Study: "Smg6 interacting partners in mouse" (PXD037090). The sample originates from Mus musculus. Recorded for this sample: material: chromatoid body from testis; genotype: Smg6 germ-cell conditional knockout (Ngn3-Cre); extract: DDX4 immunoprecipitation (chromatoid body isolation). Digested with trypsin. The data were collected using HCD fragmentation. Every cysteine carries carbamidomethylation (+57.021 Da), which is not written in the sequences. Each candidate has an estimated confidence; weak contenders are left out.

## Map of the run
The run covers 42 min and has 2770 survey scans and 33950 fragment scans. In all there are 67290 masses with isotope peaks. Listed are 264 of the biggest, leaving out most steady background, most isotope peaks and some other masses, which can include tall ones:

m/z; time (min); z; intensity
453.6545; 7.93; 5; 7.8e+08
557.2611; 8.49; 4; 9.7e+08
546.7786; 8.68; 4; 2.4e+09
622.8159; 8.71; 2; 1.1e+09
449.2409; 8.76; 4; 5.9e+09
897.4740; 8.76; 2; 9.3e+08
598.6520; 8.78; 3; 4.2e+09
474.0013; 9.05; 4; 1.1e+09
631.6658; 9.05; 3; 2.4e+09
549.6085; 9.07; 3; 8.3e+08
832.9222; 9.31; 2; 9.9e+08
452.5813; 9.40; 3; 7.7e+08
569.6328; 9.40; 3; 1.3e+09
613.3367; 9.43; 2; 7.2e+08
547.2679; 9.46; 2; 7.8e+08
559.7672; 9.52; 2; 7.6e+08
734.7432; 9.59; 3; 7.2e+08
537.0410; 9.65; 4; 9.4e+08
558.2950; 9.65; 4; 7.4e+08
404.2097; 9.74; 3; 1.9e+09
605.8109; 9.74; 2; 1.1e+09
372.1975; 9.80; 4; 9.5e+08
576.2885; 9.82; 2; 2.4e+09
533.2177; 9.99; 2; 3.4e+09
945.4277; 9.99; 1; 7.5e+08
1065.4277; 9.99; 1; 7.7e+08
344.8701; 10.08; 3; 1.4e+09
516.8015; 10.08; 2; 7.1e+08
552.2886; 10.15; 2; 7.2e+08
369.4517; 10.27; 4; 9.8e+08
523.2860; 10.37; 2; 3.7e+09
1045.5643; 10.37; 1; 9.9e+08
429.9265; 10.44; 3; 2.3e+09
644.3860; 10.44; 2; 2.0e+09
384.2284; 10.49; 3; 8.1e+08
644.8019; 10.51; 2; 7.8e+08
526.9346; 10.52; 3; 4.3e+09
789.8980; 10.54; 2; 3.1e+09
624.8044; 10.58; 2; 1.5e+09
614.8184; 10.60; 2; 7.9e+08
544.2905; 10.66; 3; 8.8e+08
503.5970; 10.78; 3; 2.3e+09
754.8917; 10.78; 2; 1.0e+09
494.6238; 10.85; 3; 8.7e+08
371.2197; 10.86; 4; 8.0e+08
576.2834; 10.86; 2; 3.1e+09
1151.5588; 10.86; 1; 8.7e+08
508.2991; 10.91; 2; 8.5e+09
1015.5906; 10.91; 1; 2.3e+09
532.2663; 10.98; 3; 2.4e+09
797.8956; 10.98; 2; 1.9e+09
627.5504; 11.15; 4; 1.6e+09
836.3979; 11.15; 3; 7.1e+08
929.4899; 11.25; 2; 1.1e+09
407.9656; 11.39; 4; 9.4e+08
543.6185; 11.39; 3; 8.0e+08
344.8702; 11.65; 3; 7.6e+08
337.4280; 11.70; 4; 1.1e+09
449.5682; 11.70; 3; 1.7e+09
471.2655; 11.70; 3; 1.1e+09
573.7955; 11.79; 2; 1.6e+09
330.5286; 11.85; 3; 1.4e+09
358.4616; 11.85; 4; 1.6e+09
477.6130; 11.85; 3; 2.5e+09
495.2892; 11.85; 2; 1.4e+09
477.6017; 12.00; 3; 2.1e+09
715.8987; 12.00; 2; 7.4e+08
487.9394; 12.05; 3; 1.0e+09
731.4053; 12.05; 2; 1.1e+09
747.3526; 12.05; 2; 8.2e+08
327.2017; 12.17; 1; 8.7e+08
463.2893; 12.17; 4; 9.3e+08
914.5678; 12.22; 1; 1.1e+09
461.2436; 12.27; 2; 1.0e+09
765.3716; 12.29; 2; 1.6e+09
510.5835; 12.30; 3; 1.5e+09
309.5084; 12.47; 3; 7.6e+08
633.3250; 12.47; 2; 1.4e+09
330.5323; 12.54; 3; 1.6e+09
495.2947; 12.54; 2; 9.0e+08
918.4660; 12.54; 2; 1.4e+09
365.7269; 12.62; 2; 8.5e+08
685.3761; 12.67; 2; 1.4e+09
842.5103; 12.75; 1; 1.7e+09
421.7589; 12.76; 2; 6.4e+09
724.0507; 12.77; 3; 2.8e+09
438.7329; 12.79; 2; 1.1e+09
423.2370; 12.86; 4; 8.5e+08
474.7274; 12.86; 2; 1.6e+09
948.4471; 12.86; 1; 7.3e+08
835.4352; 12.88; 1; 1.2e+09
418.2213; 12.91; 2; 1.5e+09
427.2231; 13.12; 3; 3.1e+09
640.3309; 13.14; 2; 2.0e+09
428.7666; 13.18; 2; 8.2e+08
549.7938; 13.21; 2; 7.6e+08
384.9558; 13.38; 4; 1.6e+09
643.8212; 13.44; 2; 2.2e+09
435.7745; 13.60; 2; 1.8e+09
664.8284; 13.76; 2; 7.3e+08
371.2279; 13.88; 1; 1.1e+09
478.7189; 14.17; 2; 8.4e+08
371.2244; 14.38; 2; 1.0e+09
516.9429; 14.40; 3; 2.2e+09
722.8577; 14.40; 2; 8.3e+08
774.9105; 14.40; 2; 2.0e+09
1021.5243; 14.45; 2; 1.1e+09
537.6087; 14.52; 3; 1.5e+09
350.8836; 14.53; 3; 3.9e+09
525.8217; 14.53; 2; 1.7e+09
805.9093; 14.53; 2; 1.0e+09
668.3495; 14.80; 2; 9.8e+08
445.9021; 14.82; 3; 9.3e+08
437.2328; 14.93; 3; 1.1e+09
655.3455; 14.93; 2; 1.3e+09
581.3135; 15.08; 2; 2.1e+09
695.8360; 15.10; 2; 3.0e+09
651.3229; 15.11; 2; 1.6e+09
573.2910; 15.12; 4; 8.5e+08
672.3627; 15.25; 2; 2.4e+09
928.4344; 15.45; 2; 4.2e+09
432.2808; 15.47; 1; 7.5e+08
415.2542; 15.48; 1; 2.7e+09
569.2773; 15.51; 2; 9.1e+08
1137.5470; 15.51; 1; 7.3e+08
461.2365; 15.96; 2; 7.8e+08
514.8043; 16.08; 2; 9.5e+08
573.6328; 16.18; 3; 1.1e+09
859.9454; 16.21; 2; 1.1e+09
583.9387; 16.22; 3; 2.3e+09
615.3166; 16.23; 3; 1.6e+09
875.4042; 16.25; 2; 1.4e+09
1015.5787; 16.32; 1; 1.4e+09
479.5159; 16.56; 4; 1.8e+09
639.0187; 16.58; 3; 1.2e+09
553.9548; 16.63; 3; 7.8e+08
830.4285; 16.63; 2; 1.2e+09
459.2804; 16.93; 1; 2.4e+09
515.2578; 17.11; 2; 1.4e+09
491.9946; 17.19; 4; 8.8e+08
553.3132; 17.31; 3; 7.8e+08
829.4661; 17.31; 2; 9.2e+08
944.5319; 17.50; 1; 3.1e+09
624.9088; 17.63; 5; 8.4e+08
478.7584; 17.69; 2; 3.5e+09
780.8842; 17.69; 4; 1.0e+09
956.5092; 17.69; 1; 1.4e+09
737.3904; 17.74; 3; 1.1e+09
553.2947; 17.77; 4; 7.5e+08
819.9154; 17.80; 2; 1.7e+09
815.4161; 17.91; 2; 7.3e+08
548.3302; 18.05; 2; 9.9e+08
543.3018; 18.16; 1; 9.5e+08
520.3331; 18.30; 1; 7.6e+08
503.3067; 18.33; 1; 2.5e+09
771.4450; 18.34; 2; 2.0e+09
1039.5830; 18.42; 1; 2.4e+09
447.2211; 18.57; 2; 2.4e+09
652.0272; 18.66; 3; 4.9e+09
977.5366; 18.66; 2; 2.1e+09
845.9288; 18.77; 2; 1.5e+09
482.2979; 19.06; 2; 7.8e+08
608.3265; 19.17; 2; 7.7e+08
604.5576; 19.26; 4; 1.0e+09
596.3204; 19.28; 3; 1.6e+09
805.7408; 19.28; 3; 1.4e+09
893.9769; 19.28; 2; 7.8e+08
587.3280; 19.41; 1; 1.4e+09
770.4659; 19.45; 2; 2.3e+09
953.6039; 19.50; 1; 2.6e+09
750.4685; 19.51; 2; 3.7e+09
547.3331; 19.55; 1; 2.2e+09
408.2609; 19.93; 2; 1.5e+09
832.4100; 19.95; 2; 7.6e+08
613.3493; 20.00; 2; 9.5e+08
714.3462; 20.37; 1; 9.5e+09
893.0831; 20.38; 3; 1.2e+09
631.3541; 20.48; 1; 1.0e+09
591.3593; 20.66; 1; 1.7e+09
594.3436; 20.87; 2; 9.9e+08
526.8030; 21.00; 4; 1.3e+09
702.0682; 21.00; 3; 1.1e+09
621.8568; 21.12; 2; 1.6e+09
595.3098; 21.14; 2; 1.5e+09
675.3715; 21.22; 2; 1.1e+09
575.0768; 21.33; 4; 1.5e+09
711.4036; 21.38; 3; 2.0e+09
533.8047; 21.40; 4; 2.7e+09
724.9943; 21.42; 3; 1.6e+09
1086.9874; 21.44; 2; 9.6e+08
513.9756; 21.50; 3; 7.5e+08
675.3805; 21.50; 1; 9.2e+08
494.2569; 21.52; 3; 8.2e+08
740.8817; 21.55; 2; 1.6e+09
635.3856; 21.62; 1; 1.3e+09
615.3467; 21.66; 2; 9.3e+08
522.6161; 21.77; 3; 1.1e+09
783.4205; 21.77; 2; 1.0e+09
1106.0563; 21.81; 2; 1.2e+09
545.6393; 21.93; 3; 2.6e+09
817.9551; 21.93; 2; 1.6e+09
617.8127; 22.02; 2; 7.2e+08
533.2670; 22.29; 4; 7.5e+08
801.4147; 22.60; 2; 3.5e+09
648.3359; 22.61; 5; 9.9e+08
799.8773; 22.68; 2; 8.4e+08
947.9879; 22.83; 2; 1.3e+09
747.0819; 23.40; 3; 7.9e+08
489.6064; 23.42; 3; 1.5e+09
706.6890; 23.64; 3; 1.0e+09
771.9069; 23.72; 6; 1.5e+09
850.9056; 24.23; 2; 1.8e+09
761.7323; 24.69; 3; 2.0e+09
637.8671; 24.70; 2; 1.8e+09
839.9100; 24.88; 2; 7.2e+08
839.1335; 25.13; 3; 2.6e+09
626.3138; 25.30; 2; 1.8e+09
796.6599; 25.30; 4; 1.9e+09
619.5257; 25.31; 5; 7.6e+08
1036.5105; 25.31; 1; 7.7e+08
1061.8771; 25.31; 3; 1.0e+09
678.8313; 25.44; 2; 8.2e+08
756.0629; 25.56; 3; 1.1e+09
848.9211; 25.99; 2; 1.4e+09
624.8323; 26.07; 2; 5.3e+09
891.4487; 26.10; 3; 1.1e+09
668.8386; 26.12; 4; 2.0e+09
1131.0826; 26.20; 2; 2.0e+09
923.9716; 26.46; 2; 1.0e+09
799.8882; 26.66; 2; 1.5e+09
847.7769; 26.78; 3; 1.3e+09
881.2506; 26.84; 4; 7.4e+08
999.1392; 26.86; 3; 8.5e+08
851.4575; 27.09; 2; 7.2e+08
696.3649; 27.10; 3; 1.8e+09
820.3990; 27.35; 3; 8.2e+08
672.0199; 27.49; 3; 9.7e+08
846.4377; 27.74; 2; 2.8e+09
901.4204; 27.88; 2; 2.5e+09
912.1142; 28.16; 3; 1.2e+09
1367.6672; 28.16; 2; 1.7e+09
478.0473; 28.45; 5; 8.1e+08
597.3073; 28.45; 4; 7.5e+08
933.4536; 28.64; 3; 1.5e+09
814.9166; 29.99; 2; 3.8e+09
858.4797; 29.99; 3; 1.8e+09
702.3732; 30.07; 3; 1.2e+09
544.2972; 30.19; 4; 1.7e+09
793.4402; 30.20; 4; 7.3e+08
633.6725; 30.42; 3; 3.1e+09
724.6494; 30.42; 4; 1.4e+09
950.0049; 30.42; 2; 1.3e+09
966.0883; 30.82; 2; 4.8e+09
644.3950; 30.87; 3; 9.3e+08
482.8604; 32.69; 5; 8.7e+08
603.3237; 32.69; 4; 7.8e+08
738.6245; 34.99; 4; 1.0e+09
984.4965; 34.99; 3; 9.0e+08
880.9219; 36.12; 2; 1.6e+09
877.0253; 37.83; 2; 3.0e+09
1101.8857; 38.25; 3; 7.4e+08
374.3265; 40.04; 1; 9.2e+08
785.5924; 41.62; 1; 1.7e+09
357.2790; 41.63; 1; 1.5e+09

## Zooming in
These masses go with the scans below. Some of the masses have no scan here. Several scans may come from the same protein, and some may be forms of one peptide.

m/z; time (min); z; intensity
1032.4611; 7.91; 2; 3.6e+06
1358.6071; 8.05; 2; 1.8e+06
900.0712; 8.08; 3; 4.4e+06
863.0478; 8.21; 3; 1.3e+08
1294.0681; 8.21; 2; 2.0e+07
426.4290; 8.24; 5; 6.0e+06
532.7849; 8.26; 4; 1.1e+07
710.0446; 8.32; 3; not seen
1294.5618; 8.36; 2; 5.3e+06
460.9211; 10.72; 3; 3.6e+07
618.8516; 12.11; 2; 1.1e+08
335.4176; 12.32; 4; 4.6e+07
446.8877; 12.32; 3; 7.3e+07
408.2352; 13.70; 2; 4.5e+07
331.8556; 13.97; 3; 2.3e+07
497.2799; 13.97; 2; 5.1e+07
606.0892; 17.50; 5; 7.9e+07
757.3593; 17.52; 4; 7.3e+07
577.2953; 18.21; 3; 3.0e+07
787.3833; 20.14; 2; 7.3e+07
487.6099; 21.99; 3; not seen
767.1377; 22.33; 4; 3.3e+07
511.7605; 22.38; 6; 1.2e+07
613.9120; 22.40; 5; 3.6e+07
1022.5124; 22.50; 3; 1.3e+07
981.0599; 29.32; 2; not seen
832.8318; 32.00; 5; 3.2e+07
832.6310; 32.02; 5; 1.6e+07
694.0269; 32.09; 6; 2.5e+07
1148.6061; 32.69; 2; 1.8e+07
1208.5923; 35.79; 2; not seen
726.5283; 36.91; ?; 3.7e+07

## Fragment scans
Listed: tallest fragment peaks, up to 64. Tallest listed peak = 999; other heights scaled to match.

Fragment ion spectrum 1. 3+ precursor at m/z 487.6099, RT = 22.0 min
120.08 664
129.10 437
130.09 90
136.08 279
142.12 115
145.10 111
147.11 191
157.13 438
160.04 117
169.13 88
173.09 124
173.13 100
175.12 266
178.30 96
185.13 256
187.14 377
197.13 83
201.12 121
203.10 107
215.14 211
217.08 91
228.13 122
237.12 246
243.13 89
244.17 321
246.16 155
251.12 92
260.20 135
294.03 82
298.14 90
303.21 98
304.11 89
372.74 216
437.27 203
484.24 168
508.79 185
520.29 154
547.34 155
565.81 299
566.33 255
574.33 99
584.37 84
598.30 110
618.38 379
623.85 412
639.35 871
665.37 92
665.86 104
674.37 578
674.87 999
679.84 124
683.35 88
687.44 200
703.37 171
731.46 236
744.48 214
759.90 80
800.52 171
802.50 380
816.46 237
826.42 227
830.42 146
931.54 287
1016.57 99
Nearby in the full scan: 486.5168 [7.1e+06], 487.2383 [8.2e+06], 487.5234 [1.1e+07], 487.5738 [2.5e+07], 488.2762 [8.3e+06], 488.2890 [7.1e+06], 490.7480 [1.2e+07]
Leading candidate: ITDSLEALAMIKR
Estimated probability: 99%
Protein: Dynein axonemal assembly factor 1 (Dnaaf1, Q9D2H9)
Identified fragments: 674.37 y12++, 623.85 y11++, 802.50 y7+, 618.38 y5+, 187.14 a2+, 931.54 y8+, 175.12 y1+, 566.33 y10++, 731.46 y6+, 215.14 b2+, 547.34 y4+, 665.86 y12-H2O++ iso1, 303.21 y2+, 665.37 y12-H2O++, 304.11 int. TDS, 197.13 b2-H2O+

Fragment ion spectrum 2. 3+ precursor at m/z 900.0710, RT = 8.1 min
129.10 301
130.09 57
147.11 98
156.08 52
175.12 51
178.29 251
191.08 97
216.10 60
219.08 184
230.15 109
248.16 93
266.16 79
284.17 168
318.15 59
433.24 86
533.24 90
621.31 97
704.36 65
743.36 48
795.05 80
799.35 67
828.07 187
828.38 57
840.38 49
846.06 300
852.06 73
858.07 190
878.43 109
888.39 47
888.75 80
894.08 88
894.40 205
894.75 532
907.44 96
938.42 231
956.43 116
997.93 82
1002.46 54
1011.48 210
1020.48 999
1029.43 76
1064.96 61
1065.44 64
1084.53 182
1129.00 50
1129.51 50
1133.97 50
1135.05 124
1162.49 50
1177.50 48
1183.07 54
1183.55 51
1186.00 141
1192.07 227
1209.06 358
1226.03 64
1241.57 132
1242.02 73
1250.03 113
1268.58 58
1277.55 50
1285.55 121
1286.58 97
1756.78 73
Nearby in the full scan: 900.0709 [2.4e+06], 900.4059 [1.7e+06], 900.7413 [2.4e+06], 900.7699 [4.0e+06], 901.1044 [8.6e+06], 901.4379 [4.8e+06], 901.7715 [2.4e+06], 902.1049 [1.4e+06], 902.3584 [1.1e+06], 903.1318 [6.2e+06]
Leading candidate: KAQGGQASEEGADRN[Ammonia-loss]GGPGEDAAEGQTK
Estimated probability: 30%
Protein: Cell growth-regulating nucleolar protein (Lyar, Q08288), if the peptide is right
Identified fragments: 129.10 y1-H2O+, 894.40 parent-NH3+++, 1186.00 y25++, 1285.55 y27++, 1250.03 y26++, 230.15 y2-H2O+, 147.11 y1+, 248.16 y2+, 894.08 parent-H2O+++, 433.24 y4+, 997.93 b21++, 1029.43 y21++, 704.36 y7+, 1226.03 b26++, 1064.96 y22++, 130.09 y1-NH3+, 828.38 y17++, 1129.00 y23++, 840.38 b9-NH3+, 1177.50 y25-NH3++

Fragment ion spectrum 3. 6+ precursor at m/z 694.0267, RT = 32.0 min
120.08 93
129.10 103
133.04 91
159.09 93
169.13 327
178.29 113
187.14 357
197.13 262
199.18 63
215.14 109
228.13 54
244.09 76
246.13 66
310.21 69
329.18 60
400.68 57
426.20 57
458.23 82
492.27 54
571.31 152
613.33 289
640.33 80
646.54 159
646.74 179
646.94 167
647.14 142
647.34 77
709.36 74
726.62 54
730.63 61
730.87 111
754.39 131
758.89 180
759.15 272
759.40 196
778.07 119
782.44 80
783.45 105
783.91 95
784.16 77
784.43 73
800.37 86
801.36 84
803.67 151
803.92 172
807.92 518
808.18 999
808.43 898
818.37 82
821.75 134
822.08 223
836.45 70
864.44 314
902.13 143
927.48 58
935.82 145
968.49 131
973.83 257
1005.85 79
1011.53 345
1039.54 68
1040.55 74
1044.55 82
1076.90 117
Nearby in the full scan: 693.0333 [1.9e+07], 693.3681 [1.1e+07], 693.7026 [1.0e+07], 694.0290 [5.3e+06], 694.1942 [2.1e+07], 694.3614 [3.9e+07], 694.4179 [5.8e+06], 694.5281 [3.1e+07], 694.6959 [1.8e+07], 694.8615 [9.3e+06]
Leading candidate: TIENLSCLPVLNTLQMAHNRLETVADIEHLRECLR
Estimated probability: 99%
Protein: Dynein axonemal assembly factor 1 (Dnaaf1, Q9D2H9)
Identified fragments: 187.14 a2+, 1011.53 y25+++, 864.44 y21+++, 613.33 y9++, 197.13 b2-H2O+, 973.83 y24+++, 822.08 y20+++ iso1, 571.31 b5+, 935.82 y23+++, 902.13 y22+++, 821.75 y20+++, 754.39 y18+++, 778.07 y19+++, 1076.90 y27+++, 215.14 b2+, 133.04 immonium C(cam), 800.37 b7-H2O+, 1044.55 y26+++, 458.23 b4+, 818.37 b7+, 640.33 b6-H2O+, 310.21 int. LPV, 329.18 int. LNT, 927.48 y15++, 492.27 y7++

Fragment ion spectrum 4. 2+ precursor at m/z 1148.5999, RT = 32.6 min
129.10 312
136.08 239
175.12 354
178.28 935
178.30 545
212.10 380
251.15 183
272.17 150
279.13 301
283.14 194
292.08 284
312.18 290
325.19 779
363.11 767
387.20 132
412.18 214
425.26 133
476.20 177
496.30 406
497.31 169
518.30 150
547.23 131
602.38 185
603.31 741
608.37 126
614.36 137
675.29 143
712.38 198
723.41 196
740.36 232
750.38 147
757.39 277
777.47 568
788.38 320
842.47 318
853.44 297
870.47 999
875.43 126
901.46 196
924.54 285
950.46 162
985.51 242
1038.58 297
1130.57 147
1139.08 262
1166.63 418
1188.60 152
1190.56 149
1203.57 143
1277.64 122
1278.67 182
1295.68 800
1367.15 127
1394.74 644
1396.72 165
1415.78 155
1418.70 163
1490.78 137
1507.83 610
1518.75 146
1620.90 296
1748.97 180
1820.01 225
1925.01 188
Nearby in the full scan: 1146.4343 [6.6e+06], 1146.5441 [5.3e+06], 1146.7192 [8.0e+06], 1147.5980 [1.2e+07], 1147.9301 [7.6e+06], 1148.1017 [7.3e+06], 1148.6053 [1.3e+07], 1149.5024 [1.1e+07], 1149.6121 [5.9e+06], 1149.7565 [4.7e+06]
Leading candidate: no peptide assigned

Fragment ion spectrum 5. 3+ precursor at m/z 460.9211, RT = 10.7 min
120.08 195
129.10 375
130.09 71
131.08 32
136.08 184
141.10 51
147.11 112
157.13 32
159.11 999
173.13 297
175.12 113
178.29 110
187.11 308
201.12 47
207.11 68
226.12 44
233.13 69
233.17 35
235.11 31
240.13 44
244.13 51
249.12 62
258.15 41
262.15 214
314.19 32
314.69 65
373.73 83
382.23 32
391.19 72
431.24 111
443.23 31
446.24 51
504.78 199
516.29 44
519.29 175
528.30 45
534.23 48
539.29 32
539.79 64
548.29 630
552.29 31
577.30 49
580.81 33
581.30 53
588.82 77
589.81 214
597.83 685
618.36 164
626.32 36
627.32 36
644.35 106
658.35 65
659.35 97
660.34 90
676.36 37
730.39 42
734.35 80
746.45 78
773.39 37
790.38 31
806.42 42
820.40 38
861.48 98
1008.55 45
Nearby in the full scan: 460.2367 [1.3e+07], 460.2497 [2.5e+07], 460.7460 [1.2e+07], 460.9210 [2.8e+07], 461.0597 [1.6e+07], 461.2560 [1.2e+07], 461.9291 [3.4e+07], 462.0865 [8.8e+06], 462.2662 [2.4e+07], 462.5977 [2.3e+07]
Leading candidate: SVVSFDKVKESR
Estimated probability: 99%
Protein: Scaffold attachment factor B1 (Safb, D3YXK2)
Identified fragments: 159.11 a2+, 597.83 y10++, 548.29 y9++, 187.11 b2+, 262.15 y2+, 504.78 y8++, 120.08 immonium F, 519.29 y4+, 618.36 y5+, 175.12 y1+, 431.24 y7++, 861.48 y7+, 373.73 y6++, 746.45 y6+, 588.82 y10-H2O++, 391.19 y3+, 207.11 int. SF-CO, 244.13 int. DK, 1008.55 y8+, 240.13 int. KE-H2O, 258.15 int. KE, 539.29 y9-H2O++, 235.11 int. SF

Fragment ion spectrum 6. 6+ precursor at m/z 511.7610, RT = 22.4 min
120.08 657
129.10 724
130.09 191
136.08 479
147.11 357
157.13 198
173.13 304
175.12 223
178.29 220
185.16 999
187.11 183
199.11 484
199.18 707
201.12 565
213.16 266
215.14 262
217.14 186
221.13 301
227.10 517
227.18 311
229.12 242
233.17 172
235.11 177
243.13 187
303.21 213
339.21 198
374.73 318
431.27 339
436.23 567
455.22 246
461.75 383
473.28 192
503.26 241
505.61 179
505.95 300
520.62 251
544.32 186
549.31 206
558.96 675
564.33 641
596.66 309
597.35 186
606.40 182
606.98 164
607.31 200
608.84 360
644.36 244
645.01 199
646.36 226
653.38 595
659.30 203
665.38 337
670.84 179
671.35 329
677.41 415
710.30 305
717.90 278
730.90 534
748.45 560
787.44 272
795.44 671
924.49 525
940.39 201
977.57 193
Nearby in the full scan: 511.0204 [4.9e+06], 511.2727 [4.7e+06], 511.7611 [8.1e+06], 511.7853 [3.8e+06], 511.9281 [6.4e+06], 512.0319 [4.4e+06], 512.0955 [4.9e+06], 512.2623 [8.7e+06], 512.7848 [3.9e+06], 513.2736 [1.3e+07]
Leading candidate: VIAQYHAVMNDHHTSEEELLAIFNRK
Estimated probability: 90%
Protein: Cell growth-regulating nucleolar protein (Lyar, Q08288)
Identified fragments: 185.16 a2+, 129.10 y1-H2O+, 120.08 immonium F, 564.33 y4+, 748.45 y6+, 136.08 immonium Y, 677.41 y5+, 147.11 y1+, 431.27 y7++, 374.73 y6++, 213.16 b2+, 303.21 y2+, 339.21 y5++, 130.09 y1-NH3+

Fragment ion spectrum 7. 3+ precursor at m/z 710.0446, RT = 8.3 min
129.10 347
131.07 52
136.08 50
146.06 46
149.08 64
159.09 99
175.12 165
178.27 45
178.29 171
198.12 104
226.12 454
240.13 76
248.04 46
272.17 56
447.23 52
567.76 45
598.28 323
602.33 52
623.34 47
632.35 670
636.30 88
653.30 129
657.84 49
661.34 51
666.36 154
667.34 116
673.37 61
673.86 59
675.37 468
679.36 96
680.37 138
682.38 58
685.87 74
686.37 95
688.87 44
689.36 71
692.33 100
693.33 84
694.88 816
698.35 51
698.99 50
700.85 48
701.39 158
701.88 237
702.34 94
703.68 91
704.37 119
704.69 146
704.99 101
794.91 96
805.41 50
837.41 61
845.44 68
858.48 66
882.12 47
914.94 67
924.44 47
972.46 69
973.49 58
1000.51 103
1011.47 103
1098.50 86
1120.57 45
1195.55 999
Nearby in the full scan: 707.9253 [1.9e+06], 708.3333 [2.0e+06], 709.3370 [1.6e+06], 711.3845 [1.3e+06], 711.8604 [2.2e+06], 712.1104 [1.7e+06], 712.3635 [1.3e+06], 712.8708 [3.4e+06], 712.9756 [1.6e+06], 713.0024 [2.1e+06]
Leading candidate: KPEGKPDQKFDQKQELGR
Estimated probability: 90%
Protein: Matrin-3 (Matr3, Q8K310)
Identified fragments: 175.12 y1+, 704.37 parent-NH3+++, 667.34 y17+++, 1000.51 y17++, 794.91 y13++, 858.48 y7+, 973.49 y8+, 602.33 y5+, 1120.57 y9+, 688.87 y11++

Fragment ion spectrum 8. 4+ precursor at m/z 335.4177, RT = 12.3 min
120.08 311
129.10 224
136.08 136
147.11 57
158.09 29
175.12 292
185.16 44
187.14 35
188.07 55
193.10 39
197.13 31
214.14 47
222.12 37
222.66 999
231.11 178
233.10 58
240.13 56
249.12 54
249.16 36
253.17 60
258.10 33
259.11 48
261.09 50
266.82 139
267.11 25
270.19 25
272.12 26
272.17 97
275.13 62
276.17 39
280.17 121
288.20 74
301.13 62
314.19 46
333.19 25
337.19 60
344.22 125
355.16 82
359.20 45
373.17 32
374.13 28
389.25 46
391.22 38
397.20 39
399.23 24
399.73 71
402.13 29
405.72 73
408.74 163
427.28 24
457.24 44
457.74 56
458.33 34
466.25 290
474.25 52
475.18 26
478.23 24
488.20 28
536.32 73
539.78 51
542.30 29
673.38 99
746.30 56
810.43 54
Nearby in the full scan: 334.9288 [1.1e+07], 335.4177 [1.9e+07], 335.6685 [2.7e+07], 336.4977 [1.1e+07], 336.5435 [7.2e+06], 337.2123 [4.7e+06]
Leading candidate: MEFDEKDLRR
Estimated probability: 99%
Protein: Dynamin-2 (Dnm2, P39054)
Identified fragments: 222.66 y3++, 120.08 immonium F, 175.12 y1+, 466.25 y7++, 408.74 y6++, 344.22 y5++, 280.17 y4++, 355.16 int. DEK-H2O, 399.73 y6-H2O++, 233.10 a2+, 457.74 y7-NH3++, 539.78 y8++, 261.09 b2+, 214.14 y3-NH3++, 314.19 y2-NH3+, 457.24 y7-H2O++, 373.17 int. DEK, 542.30 y4-NH3+, 158.09 y1-NH3+, 488.20 int. DEKD, 270.19 int. LR, 427.28 y3-NH3+

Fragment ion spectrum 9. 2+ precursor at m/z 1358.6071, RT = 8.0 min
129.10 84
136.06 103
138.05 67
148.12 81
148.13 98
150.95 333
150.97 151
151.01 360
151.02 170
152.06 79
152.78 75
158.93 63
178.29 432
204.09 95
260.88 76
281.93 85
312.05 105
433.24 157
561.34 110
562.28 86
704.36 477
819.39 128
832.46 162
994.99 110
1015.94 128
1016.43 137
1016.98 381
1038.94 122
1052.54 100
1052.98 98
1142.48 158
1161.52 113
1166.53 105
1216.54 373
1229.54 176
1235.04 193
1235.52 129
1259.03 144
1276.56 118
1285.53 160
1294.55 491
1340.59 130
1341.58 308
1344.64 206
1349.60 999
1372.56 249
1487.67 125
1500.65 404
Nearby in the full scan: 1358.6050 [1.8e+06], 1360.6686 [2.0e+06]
Leading candidate: KAQGGQASEEGADRN[Deamidated]GGPGEDAAEGQTK
Estimated probability: 90%
Protein: Cell growth-regulating nucleolar protein (Lyar, Q08288)
Identified fragments: 1349.60 parent-H2O++, 1294.55 y27++, 704.36 y7+, 1500.65 b15+, 1216.54 y13+, 1235.04 b26++, 1229.54 b13+, 1285.53 b27++, 1142.48 b24++, 433.24 y4+, 1259.03 y26++, 819.39 y8+, 1487.67 y15+, 1276.56 b27-H2O++, 562.28 y5+, 129.10 y1-H2O+

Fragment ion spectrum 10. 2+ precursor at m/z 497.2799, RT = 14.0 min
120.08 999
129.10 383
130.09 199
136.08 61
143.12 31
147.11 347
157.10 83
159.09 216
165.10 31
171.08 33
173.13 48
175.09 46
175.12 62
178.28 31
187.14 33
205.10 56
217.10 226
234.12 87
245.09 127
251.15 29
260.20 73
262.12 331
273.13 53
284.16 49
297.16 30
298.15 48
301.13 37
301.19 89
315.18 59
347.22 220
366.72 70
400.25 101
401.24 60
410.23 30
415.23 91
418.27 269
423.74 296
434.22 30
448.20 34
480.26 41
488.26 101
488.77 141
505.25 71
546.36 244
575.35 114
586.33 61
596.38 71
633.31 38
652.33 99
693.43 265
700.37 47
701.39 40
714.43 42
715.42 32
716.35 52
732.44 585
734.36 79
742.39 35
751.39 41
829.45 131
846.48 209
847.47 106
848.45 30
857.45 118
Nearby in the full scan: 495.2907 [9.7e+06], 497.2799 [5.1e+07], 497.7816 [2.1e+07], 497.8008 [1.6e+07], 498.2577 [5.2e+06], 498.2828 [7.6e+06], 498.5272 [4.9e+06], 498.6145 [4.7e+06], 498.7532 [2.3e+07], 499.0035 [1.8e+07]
Leading candidate: FNWKGTIK
Estimated probability: 99%
Protein: Cell growth-regulating nucleolar protein (Lyar, Q08288)
Identified fragments: 120.08 immonium F, 732.44 y6+, 129.10 y1-H2O+, 147.11 y1+, 262.12 b2+, 423.74 y7++, 418.27 y4+, 546.36 y5+, 159.09 immonium W, 846.48 y7+, 130.09 y1-NH3+, 488.77 parent-NH3++, 245.09 b2-NH3+, 400.25 y4-H2O+, 415.23 y7-NH3++, 234.12 a2+, 734.36 b6+, 260.20 y2+, 366.72 y6++, 401.24 y4-NH3+, 315.18 int. WK, 273.13 int. NW-CO, 716.35 b6-H2O+, 714.43 y6-H2O+, 633.31 b5+, 301.13 int. NW, 448.20 b3+, 715.42 y6-NH3+

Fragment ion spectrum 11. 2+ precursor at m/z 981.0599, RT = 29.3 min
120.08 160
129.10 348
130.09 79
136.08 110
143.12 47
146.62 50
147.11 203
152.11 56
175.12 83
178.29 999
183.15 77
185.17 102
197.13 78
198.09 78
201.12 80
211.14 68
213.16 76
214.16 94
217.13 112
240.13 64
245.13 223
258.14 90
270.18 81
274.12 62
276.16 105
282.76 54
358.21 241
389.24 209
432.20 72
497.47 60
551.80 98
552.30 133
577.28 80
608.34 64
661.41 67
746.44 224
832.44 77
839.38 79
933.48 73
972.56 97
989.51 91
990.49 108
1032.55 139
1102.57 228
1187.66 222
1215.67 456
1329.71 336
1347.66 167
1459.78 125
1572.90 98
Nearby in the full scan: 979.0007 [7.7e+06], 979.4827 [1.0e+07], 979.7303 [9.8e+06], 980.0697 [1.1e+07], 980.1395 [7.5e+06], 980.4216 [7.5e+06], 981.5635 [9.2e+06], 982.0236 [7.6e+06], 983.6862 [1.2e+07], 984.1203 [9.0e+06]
Leading candidate: FSARPSTIELIPFIIEK
Estimated probability: 90%
Protein: 2-hydroxyacyl-CoA lyase 1 (Hacl1, Q9QXE0)
Identified fragments: 1215.67 b11+, 129.10 y1-H2O+, 358.21 int. IPF, 1102.57 b10+, 746.44 y6+, 389.24 y3+, 147.11 y1+, 120.08 immonium F, 552.30 b10++ iso1, 1459.78 b13+, 276.16 y2+, 551.80 b10++, 1572.90 b14+, 972.56 parent-NH3++, 989.51 b9+, 258.14 y2-H2O+, 130.09 y1-NH3+, 608.34 b11++

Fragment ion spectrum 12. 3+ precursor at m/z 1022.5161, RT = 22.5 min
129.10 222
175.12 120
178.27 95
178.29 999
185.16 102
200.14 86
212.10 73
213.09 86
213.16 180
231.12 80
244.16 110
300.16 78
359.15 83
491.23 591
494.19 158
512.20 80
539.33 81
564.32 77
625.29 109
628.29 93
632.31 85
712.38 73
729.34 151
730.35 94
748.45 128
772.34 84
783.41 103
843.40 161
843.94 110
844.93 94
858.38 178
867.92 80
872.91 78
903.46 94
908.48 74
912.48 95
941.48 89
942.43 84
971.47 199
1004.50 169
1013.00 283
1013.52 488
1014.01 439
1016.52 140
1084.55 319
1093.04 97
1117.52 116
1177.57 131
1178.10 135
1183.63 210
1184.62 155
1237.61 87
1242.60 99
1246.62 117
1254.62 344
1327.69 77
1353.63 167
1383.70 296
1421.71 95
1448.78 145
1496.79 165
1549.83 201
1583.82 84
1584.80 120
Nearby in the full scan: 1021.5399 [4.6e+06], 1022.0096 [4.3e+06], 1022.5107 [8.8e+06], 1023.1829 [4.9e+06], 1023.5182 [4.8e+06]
The same neutral mass as scan 6, in a different charge state and at about the same time. Shared peaks include that scan's b2+, y4+ and y6+.
Leading candidate: VIAQYHAVMNDHHTSEEELLAIFNRK
Estimated probability: 90%
Protein: Cell growth-regulating nucleolar protein (Lyar, Q08288)
Identified fragments: 1013.52 b9+, 129.10 y1-H2O+, 1549.83 y13+, 213.16 b2+, 1448.78 y12+, 1016.52 parent-H2O+++, 1177.57 y20++, 748.45 y6+, 843.94 y14++, 783.41 b7+, 185.16 a2+, 1242.60 b11+, 912.48 y15++, 903.46 y15-H2O++, 1237.61 y21-NH3++, 564.32 y4+, 712.38 b6+

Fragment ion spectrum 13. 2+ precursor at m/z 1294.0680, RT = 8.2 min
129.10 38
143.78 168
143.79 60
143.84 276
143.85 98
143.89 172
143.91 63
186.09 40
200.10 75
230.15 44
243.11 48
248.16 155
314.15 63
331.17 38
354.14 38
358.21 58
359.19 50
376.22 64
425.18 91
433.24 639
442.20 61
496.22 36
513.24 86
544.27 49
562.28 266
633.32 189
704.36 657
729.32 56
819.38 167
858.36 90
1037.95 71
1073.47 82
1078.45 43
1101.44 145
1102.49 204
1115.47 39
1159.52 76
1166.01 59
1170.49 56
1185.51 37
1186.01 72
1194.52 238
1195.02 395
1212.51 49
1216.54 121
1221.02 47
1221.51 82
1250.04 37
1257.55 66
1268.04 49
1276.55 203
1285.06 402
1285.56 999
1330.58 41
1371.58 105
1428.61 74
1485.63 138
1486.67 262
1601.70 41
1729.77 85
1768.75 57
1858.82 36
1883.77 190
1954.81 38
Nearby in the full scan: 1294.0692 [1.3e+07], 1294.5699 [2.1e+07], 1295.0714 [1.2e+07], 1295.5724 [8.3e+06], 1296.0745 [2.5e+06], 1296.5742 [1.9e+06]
Against scan 9, this peptide measures about 129.08 Da lighter. The peaks in common include that scan's y4+, y5+, y7+, y8+ and y13+. Shifted by that mass, divided by the ion's charge: that scan's b15+ to 1371.58 (b14+ here), b26++ to 1170.49 (b25++ here), b27++ to 1221.02 (b26++ here).
Leading candidate: AQGGQASEEGADRNGGPGEDAAEGQTK
Estimated probability: 99%
Protein: Cell growth-regulating nucleolar protein (Lyar, Q08288)
Identified fragments: 1285.56 parent-NH3++, 704.36 y7+, 433.24 y4+, 1285.06 parent-H2O++, 1195.02 y25++ iso1, 562.28 y5+, 1194.52 y25++, 1883.77 b20+, 633.32 y6+, 819.38 y8+, 248.16 y2+, 1101.44 b12+, 1485.63 b16+, 1216.54 y13+, 1371.58 b14+, 425.18 b5-NH3+, 858.36 b9+, 513.24 b6+, 1729.77 y18+, 1073.47 y22++, 1221.51 b26++ iso1, 1159.52 y12+, 200.10 b2+, 1428.61 b15+, 1186.01 y25-NH3++, 1037.95 y21++, 1257.55 b13+, 376.22 y3+, 314.15 b4+, 442.20 b5+, 1166.01 y24++, 358.21 y3-H2O+, 1768.75 b19+, 1170.49 b25++, 729.32 b8+, 359.19 y3-NH3+, 544.27 y5-H2O+, 1212.51 b26-NH3++, 243.11 int. QGG, 1221.02 b26++, 230.15 y2-H2O+, 1330.58 y14+, 1601.70 y16+, 186.09 int. QG, 129.10 y1-H2O+, 1954.81 b21+, 1250.04 y26-NH3++, 1185.51 y25-H2O++, 496.22 b6-NH3+, 1858.82 y19+

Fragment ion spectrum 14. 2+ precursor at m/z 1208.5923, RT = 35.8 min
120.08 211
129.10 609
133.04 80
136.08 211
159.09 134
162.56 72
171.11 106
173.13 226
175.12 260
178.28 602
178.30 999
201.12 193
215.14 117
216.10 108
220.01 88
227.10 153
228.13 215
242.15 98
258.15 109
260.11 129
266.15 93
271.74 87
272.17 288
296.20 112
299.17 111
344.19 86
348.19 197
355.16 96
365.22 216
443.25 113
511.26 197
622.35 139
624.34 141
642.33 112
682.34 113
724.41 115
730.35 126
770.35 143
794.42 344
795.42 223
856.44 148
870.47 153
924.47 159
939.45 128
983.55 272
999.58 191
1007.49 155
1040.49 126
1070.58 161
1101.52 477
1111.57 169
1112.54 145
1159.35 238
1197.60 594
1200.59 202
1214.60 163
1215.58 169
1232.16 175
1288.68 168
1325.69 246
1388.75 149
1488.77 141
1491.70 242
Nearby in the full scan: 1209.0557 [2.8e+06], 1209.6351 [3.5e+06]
Leading candidate: SFIYIAVMNYLPTMEFSHPR
Estimated probability: 90%
Protein: 5'-3' exonuclease PLD3 (Pld3, O35405)
Identified fragments: 1101.52 y9+, 272.17 y2+, 175.12 y1+, 1491.70 y12+, 120.08 immonium F, 136.08 immonium Y, 511.26 b4+, 348.19 b3+, 1214.60 y10+, 1112.54 b19-H2O++, 624.34 b5+

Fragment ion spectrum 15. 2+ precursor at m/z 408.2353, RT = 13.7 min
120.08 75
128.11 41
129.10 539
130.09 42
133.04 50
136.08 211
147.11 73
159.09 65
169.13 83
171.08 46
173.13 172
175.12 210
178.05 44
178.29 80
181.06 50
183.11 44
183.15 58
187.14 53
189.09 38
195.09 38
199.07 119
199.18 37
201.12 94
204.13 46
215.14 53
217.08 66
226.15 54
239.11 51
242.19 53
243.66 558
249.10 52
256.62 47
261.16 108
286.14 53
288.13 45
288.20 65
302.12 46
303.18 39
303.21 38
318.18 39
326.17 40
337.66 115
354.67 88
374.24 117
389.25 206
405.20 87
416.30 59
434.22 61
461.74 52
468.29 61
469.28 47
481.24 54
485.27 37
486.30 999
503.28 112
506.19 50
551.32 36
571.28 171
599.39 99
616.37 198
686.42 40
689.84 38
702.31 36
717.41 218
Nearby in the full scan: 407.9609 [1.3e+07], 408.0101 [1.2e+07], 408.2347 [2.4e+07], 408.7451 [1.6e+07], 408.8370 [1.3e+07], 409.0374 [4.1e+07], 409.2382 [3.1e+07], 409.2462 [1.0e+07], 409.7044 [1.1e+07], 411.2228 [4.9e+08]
Leading candidate: ESLPTLR
Estimated probability: 99%
Protein: Dynamin-2 (Dnm2, P39054)
Identified fragments: 486.30 y4+, 243.66 y4++, 175.12 y1+, 389.25 y3+, 199.07 b2-H2O+, 599.39 y5+, 217.08 b2+, 288.20 y2+, 468.29 y4-H2O+, 686.42 y6+, 189.09 a2+

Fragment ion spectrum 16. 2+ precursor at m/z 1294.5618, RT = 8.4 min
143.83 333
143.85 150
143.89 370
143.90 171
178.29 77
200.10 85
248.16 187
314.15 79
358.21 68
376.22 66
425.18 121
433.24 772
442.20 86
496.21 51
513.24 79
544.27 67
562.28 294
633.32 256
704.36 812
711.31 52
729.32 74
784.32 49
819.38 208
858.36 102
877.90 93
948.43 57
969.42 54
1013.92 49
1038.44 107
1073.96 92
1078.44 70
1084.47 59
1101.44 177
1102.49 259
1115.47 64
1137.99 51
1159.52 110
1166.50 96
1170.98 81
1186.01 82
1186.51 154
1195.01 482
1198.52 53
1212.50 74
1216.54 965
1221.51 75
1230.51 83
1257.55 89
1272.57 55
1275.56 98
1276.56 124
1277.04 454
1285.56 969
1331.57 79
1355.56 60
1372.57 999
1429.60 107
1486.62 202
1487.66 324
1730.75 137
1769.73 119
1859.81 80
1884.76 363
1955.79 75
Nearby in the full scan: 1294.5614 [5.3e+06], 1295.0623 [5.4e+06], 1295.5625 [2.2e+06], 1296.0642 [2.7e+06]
Relative to scan 13, the neutral mass is about 0.99 Da heavier. The peaks in common include scan 13's y3+, y4+, y5+, y6+, y7+, y8+, y12+ and y13+. Moved by the same mass: scan 13's b14+ to 1372.57, b15+ to 1429.60, b16+ to 1486.62, b19+ to 1769.73, b20+ to 1884.76.
Leading candidate: AQGGQASEEGADRN[Deamidated]GGPGEDAAEGQTK
Estimated probability: 99%
Protein: Cell growth-regulating nucleolar protein (Lyar, Q08288)
Identified fragments: 1372.57 b14+, 1285.56 parent-H2O++, 1216.54 y13+, 704.36 y7+, 433.24 y4+, 1195.01 y25++, 1884.76 b20+, 1487.66 y15+, 562.28 y5+, 633.32 y6+, 819.38 y8+, 1486.62 b16+, 248.16 y2+, 1101.44 b12+, 1186.51 y25-NH3++, 1730.75 y18+, 425.18 b5-NH3+, 1769.73 b19+, 1159.52 y12+, 1429.60 b15+, 1038.44 y21++, 858.36 b9+, 1166.50 y24++, 1073.96 y22++, 1257.55 b13+, 442.20 b5+, 200.10 b2+, 1186.01 y25-H2O++, 1170.98 b25++, 1859.81 y19+, 1331.57 y14+, 513.24 b6+, 314.15 b4+, 1955.79 b21+, 1221.51 b26++, 729.32 b8+, 1212.50 b26-H2O++, 1078.44 b23++, 358.21 y3-H2O+, 544.27 y5-H2O+, 376.22 y3+, 1355.56 b14-NH3+, 948.43 y9+, 1198.52 y13-H2O+, 711.31 b8-H2O+, 1137.99 y23++, 496.21 b6-NH3+, 1013.92 b22++

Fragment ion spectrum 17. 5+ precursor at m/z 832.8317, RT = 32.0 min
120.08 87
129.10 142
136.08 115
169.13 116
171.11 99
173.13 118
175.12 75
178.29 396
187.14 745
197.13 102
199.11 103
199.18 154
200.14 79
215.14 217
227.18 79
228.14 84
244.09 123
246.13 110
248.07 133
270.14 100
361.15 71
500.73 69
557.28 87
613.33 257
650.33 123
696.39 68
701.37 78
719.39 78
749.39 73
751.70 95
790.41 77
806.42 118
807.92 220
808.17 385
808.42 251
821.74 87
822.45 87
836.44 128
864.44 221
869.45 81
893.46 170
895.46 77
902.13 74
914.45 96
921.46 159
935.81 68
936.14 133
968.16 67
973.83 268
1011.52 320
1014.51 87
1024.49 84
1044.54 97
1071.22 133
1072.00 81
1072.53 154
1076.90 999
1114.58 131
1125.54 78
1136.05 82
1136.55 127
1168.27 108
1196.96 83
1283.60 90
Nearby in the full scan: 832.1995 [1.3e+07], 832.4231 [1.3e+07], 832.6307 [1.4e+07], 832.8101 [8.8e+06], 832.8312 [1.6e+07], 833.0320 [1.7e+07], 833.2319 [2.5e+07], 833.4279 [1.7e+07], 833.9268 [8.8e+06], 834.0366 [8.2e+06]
Leading candidate: TIENLSCLPVLNTLQMAHNRLETVADIEHLRECLR selected as M+1
Estimated probability: 85%
Protein: Dynein axonemal assembly factor 1 (Dnaaf1, Q9D2H9)
Identified fragments: 1076.90 y27+++, 187.14 a2+, 1011.52 y25+++, 973.83 y24+++, 613.33 y9++, 864.44 y21+++, 215.14 b2+, 936.14 y23+++ iso1, 248.07 int. SC, 1114.58 y28+++, 244.09 int. EN, 806.42 y13++, 197.13 b2-H2O+, 171.11 int. VA, 1044.54 y26+++, 228.14 int. NL, 200.14 int. NL-CO, 175.12 y1+, 902.13 y22+++, 361.15 int. LSC, 935.81 y23+++

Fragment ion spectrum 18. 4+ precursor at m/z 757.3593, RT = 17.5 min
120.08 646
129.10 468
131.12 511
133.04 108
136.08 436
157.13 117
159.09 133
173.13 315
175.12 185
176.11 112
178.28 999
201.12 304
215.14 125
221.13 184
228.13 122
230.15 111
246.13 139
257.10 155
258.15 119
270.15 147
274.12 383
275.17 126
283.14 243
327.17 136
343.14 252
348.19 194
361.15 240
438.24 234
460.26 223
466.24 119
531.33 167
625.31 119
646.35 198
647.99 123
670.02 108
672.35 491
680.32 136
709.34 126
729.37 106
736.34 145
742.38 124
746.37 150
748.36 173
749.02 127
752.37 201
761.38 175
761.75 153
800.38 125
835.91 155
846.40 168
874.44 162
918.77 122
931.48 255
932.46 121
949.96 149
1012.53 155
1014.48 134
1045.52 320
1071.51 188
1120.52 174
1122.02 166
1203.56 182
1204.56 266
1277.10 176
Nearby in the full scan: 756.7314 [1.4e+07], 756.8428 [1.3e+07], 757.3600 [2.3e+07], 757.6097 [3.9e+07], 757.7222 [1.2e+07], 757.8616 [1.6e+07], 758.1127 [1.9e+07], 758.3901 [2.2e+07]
Leading candidate: LCSLFYTNEEVAKNTHCSSLPHYQK
Estimated probability: 99%
Protein: Matrin-3 (Matr3, Q8K310)
Identified fragments: 120.08 immonium F, 672.35 y5+, 129.10 y1-H2O+, 136.08 immonium Y, 274.12 b2+, 343.14 b3-H2O+, 361.15 b3+, 438.24 y3+, 348.19 int. SLF, 1071.51 y18++, 1203.56 y20++, 1277.10 y21++, 748.36 y19+++, 1122.02 y19++, 835.91 y14++, 949.96 y16++, 736.34 y12++, 246.13 a2+, 1014.48 y17++, 275.17 y2+, 800.38 y13++, 258.15 y2-NH3+, 133.04 immonium C(cam)

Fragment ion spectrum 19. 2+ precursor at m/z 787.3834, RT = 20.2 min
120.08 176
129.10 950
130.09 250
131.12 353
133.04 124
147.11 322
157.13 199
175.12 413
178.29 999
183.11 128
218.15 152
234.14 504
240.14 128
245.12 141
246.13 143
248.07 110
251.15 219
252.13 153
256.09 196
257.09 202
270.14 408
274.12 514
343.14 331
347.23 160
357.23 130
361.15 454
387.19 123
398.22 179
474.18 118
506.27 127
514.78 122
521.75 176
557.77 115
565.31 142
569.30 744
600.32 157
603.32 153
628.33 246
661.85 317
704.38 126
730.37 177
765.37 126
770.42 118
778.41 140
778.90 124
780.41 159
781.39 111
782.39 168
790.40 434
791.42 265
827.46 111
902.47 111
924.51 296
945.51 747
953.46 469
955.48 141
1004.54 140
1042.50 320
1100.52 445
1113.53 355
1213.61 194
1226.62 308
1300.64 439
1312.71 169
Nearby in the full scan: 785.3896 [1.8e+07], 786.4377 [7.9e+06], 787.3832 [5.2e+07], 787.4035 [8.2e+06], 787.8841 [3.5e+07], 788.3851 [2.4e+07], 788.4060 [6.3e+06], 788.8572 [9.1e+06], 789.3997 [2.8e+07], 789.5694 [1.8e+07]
Leading candidate: LCSLFYTNEEVAK
Estimated probability: 99%
Protein: Matrin-3 (Matr3, Q8K310)
Identified fragments: 129.10 y1-H2O+, 274.12 b2+, 953.46 y8+, 361.15 b3+, 1100.52 y9+, 1300.64 y11+, 790.40 y7+, 343.14 b3-H2O+, 147.11 y1+, 130.09 y1-NH3+, 1213.61 y10+, 120.08 immonium F, 218.15 y2+, 246.13 a2+, 133.04 immonium C(cam), 387.19 y7-NH3++, 474.18 int. TNEE

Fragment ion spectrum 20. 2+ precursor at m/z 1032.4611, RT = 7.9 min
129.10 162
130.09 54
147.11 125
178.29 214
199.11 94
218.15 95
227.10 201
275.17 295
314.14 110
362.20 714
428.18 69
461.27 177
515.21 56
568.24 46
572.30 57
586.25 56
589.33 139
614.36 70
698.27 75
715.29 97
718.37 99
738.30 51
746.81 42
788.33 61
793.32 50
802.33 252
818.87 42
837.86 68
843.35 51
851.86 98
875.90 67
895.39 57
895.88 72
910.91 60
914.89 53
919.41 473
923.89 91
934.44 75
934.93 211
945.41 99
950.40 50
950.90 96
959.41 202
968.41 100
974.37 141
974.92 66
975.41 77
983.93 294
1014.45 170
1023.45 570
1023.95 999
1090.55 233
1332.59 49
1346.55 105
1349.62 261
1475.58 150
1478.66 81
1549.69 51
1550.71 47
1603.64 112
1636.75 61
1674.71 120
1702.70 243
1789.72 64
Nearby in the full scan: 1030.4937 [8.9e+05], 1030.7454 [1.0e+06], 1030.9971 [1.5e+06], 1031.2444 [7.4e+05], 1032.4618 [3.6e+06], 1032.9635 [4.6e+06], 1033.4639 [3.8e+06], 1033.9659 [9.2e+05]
Leading candidate: PESNSAEGSDRSEEQVSGAK
Estimated probability: 99%
Protein: 2-hydroxyacyl-CoA lyase 1 (Hacl1, Q9QXE0)
Identified fragments: 1023.95 parent-NH3++, 362.20 y4+, 1023.45 parent-H2O++, 919.41 y18++, 275.17 y3+, 983.93 y19++, 1349.62 y13+, 802.33 b15++, 1702.70 b16+, 1090.55 y10+, 959.41 b19++, 227.10 b2+, 461.27 y5+, 129.10 y1-H2O+, 1475.58 b14+, 974.37 b10+, 589.33 y6+, 147.11 y1+, 1674.71 a16+, 1603.64 b15+, 314.14 b3+, 1346.55 b13+, 718.37 y7+, 851.86 b16++, 715.29 b7+, 950.90 b19-NH3++, 218.15 y2+, 199.11 a2+, 923.89 b18++, 1478.66 y14+, 934.44 y9+, 698.27 b7-NH3+, 428.18 b4+, 875.90 y17++, 974.92 y19-H2O++, 1636.75 y16+, 910.91 y18-NH3++, 572.30 y6-NH3+, 515.21 b5+, 586.25 b6+, 130.09 y1-NH3+, 914.89 b18-H2O++, 843.35 b16-NH3++, 738.30 b14++, 793.32 b15-H2O++, 950.40 b19-H2O++, 1332.59 y13-NH3+, 568.24 b6-H2O+, 818.87 y16++

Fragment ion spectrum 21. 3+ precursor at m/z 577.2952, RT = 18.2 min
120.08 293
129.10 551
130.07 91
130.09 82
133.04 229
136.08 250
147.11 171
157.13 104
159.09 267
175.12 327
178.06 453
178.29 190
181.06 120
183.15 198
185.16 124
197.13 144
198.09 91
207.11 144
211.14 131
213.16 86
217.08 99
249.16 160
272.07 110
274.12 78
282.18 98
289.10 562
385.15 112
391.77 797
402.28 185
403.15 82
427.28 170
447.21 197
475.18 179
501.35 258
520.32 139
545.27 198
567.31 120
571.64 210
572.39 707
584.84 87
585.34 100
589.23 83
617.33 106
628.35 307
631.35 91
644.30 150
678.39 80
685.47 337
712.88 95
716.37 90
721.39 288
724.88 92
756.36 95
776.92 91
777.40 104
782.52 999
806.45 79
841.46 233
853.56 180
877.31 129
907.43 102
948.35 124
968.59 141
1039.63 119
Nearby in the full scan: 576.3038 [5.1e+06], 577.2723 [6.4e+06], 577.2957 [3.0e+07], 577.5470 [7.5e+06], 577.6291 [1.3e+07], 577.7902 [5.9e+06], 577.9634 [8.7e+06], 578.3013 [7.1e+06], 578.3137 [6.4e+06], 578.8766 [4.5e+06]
Leading candidate: CQWSEADAPLAVVKR
Estimated probability: 99%
Protein: Scaffold attachment factor B1 (Safb, D3YXK2) (or a close relative)
Identified fragments: 782.52 y7+, 391.77 y7++, 572.39 y5+, 289.10 b2+, 685.47 y6+, 175.12 y1+, 628.35 y12++, 721.39 y13++, 159.09 immonium W, 501.35 y4+, 133.04 a1+, 183.15 int. PL-CO, 402.28 y3+, 853.56 y8+, 475.18 b3+, 427.28 y8++, 968.59 y9+, 520.32 y10++, 211.14 int. PL, 877.31 b7+, 948.35 b8+, 1039.63 y10+, 272.07 b2-NH3+, 585.34 y11++ iso1, 217.08 int. SE, 282.18 int. APL, 712.88 y13-NH3++, 776.92 y14-NH3++, 584.84 y11++, 403.15 int. SEAD, 274.12 int. WS

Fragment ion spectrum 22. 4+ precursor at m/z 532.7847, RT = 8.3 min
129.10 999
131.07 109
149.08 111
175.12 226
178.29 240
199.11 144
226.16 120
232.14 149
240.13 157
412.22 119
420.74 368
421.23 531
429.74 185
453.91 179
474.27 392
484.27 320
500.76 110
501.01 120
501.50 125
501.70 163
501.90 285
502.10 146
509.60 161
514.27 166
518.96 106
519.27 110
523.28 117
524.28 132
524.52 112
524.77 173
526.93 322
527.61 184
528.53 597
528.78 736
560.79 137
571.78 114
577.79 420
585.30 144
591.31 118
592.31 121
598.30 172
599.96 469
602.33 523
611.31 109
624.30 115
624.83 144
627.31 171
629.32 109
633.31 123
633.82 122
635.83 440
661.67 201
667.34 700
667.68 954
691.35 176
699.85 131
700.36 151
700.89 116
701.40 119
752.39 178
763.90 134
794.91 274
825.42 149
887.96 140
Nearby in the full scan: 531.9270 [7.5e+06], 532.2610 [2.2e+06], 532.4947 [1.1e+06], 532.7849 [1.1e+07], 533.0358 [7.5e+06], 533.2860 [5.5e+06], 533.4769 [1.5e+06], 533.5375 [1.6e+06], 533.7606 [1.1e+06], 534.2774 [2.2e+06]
The same neutral mass as scan 7, in a different charge state and at about the same time. Recurring here: that scan's y1+, y5+, y13++ and y17+++.
Leading candidate: KPEGKPDQKFDQKQELGR
Estimated probability: 99%
Protein: Matrin-3 (Matr3, Q8K310)
Identified fragments: 667.68 y17+++ iso1, 528.78 parent-NH3++++ iso1, 667.34 y17+++, 528.53 parent-NH3++++, 421.23 y7-NH3++, 602.33 y5+, 635.83 b11++, 474.27 y4+, 420.74 y7-H2O++, 794.91 y13++, 175.12 y1+, 429.74 y7++, 752.39 b7+, 691.35 b12-NH3++, 627.31 b11-NH3++, 509.60 b13+++, 700.36 b12++ iso1, 232.14 y2+, 585.30 y5-NH3+, 624.83 y10++, 560.79 y9++, 763.90 b13++, 699.85 b12++, 226.16 b2+, 501.01 y17++++ iso1, 412.22 b4+, 624.30 int. PEGKPD, 500.76 y17++++

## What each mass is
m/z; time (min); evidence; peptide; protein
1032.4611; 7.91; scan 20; PESNSAEGSDRSEEQVSGAK; Hacl1
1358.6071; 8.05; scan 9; KAQGGQASEEGADRN[Deamidated]GGPGEDAAEGQTK; Lyar
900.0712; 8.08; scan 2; KAQGGQASEEGADRN[Ammonia-loss]GGPGEDAAEGQTK (only a guess); Lyar, if the peptide is right
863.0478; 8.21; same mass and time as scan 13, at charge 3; AQGGQASEEGADRNGGPGEDAAEGQTK; Lyar
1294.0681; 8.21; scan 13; AQGGQASEEGADRNGGPGEDAAEGQTK; Lyar
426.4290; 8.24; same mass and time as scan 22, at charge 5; KPEGKPDQKFDQKQELGR; Matr3
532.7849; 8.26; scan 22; KPEGKPDQKFDQKQELGR; Matr3
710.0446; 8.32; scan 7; KPEGKPDQKFDQKQELGR; Matr3
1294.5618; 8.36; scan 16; AQGGQASEEGADRN[Deamidated]GGPGEDAAEGQTK; Lyar
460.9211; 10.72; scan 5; SVVSFDKVKESR; Safb
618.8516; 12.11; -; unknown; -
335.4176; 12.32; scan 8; MEFDEKDLRR; Dnm2
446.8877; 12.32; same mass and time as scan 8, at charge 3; MEFDEKDLRR; Dnm2
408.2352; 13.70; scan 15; ESLPTLR; Dnm2
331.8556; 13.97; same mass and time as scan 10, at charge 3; FNWKGTIK; Lyar
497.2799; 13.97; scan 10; FNWKGTIK; Lyar
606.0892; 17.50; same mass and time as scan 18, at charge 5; LCSLFYTNEEVAKNTHCSSLPHYQK; Matr3
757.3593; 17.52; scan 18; LCSLFYTNEEVAKNTHCSSLPHYQK; Matr3
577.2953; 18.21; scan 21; CQWSEADAPLAVVKR; Safb (or a close relative)
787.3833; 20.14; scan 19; LCSLFYTNEEVAK; Matr3
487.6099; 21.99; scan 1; ITDSLEALAMIKR; Dnaaf1
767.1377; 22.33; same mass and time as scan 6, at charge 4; VIAQYHAVMNDHHTSEEELLAIFNRK; Lyar
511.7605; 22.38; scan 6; VIAQYHAVMNDHHTSEEELLAIFNRK; Lyar
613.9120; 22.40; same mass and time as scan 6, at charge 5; VIAQYHAVMNDHHTSEEELLAIFNRK; Lyar
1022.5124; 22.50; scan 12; VIAQYHAVMNDHHTSEEELLAIFNRK; Lyar
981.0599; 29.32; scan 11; FSARPSTIELIPFIIEK; Hacl1
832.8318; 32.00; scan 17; TIENLSCLPVLNTLQMAHNRLETVADIEHLRECLR selected as M+1; Dnaaf1
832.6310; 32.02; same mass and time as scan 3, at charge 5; TIENLSCLPVLNTLQMAHNRLETVADIEHLRECLR; Dnaaf1
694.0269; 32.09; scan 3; TIENLSCLPVLNTLQMAHNRLETVADIEHLRECLR; Dnaaf1
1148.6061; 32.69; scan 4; unknown; -
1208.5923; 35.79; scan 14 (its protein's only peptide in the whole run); SFIYIAVMNYLPTMEFSHPR; Pld3 (rests on one peptide)
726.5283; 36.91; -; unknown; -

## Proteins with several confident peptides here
- Scans 1, 3 and 17: 2 peptides of Dynein axonemal assembly factor 1 (Dnaaf1, Q9D2H9). These scans cover residues 181-215 and 311-323 of its 634 residues.
- Scans 5 and 21: 2 peptides of Scaffold attachment factor B1 (Safb, D3YXK2). These scans cover residues 303-317 and 623-634 of its 937 residues. 1 of the peptides could also come from a close relative.
- Scans 6, 9, 10, 12, 13 and 16: 4 peptides of Cell growth-regulating nucleolar protein (Lyar, Q08288). These scans cover residues 246-273, 318-325 and 345-370 of its 388 residues. Scan 2 may belong here too.
- Scans 7, 18, 19 and 22: 3 peptides of Matrin-3 (Matr3, Q8K310). These scans cover residues 479-496 and 804-828 of its 846 residues.
- Scans 8 and 15: 2 peptides of Dynamin-2 (Dnm2, P39054). These scans cover residues 291-297 and 377-386 of its 870 residues.
- Scans 11 and 20: 2 peptides of 2-hydroxyacyl-CoA lyase 1 (Hacl1, Q9QXE0). These scans cover residues 2-21 and 140-156 of its 581 residues.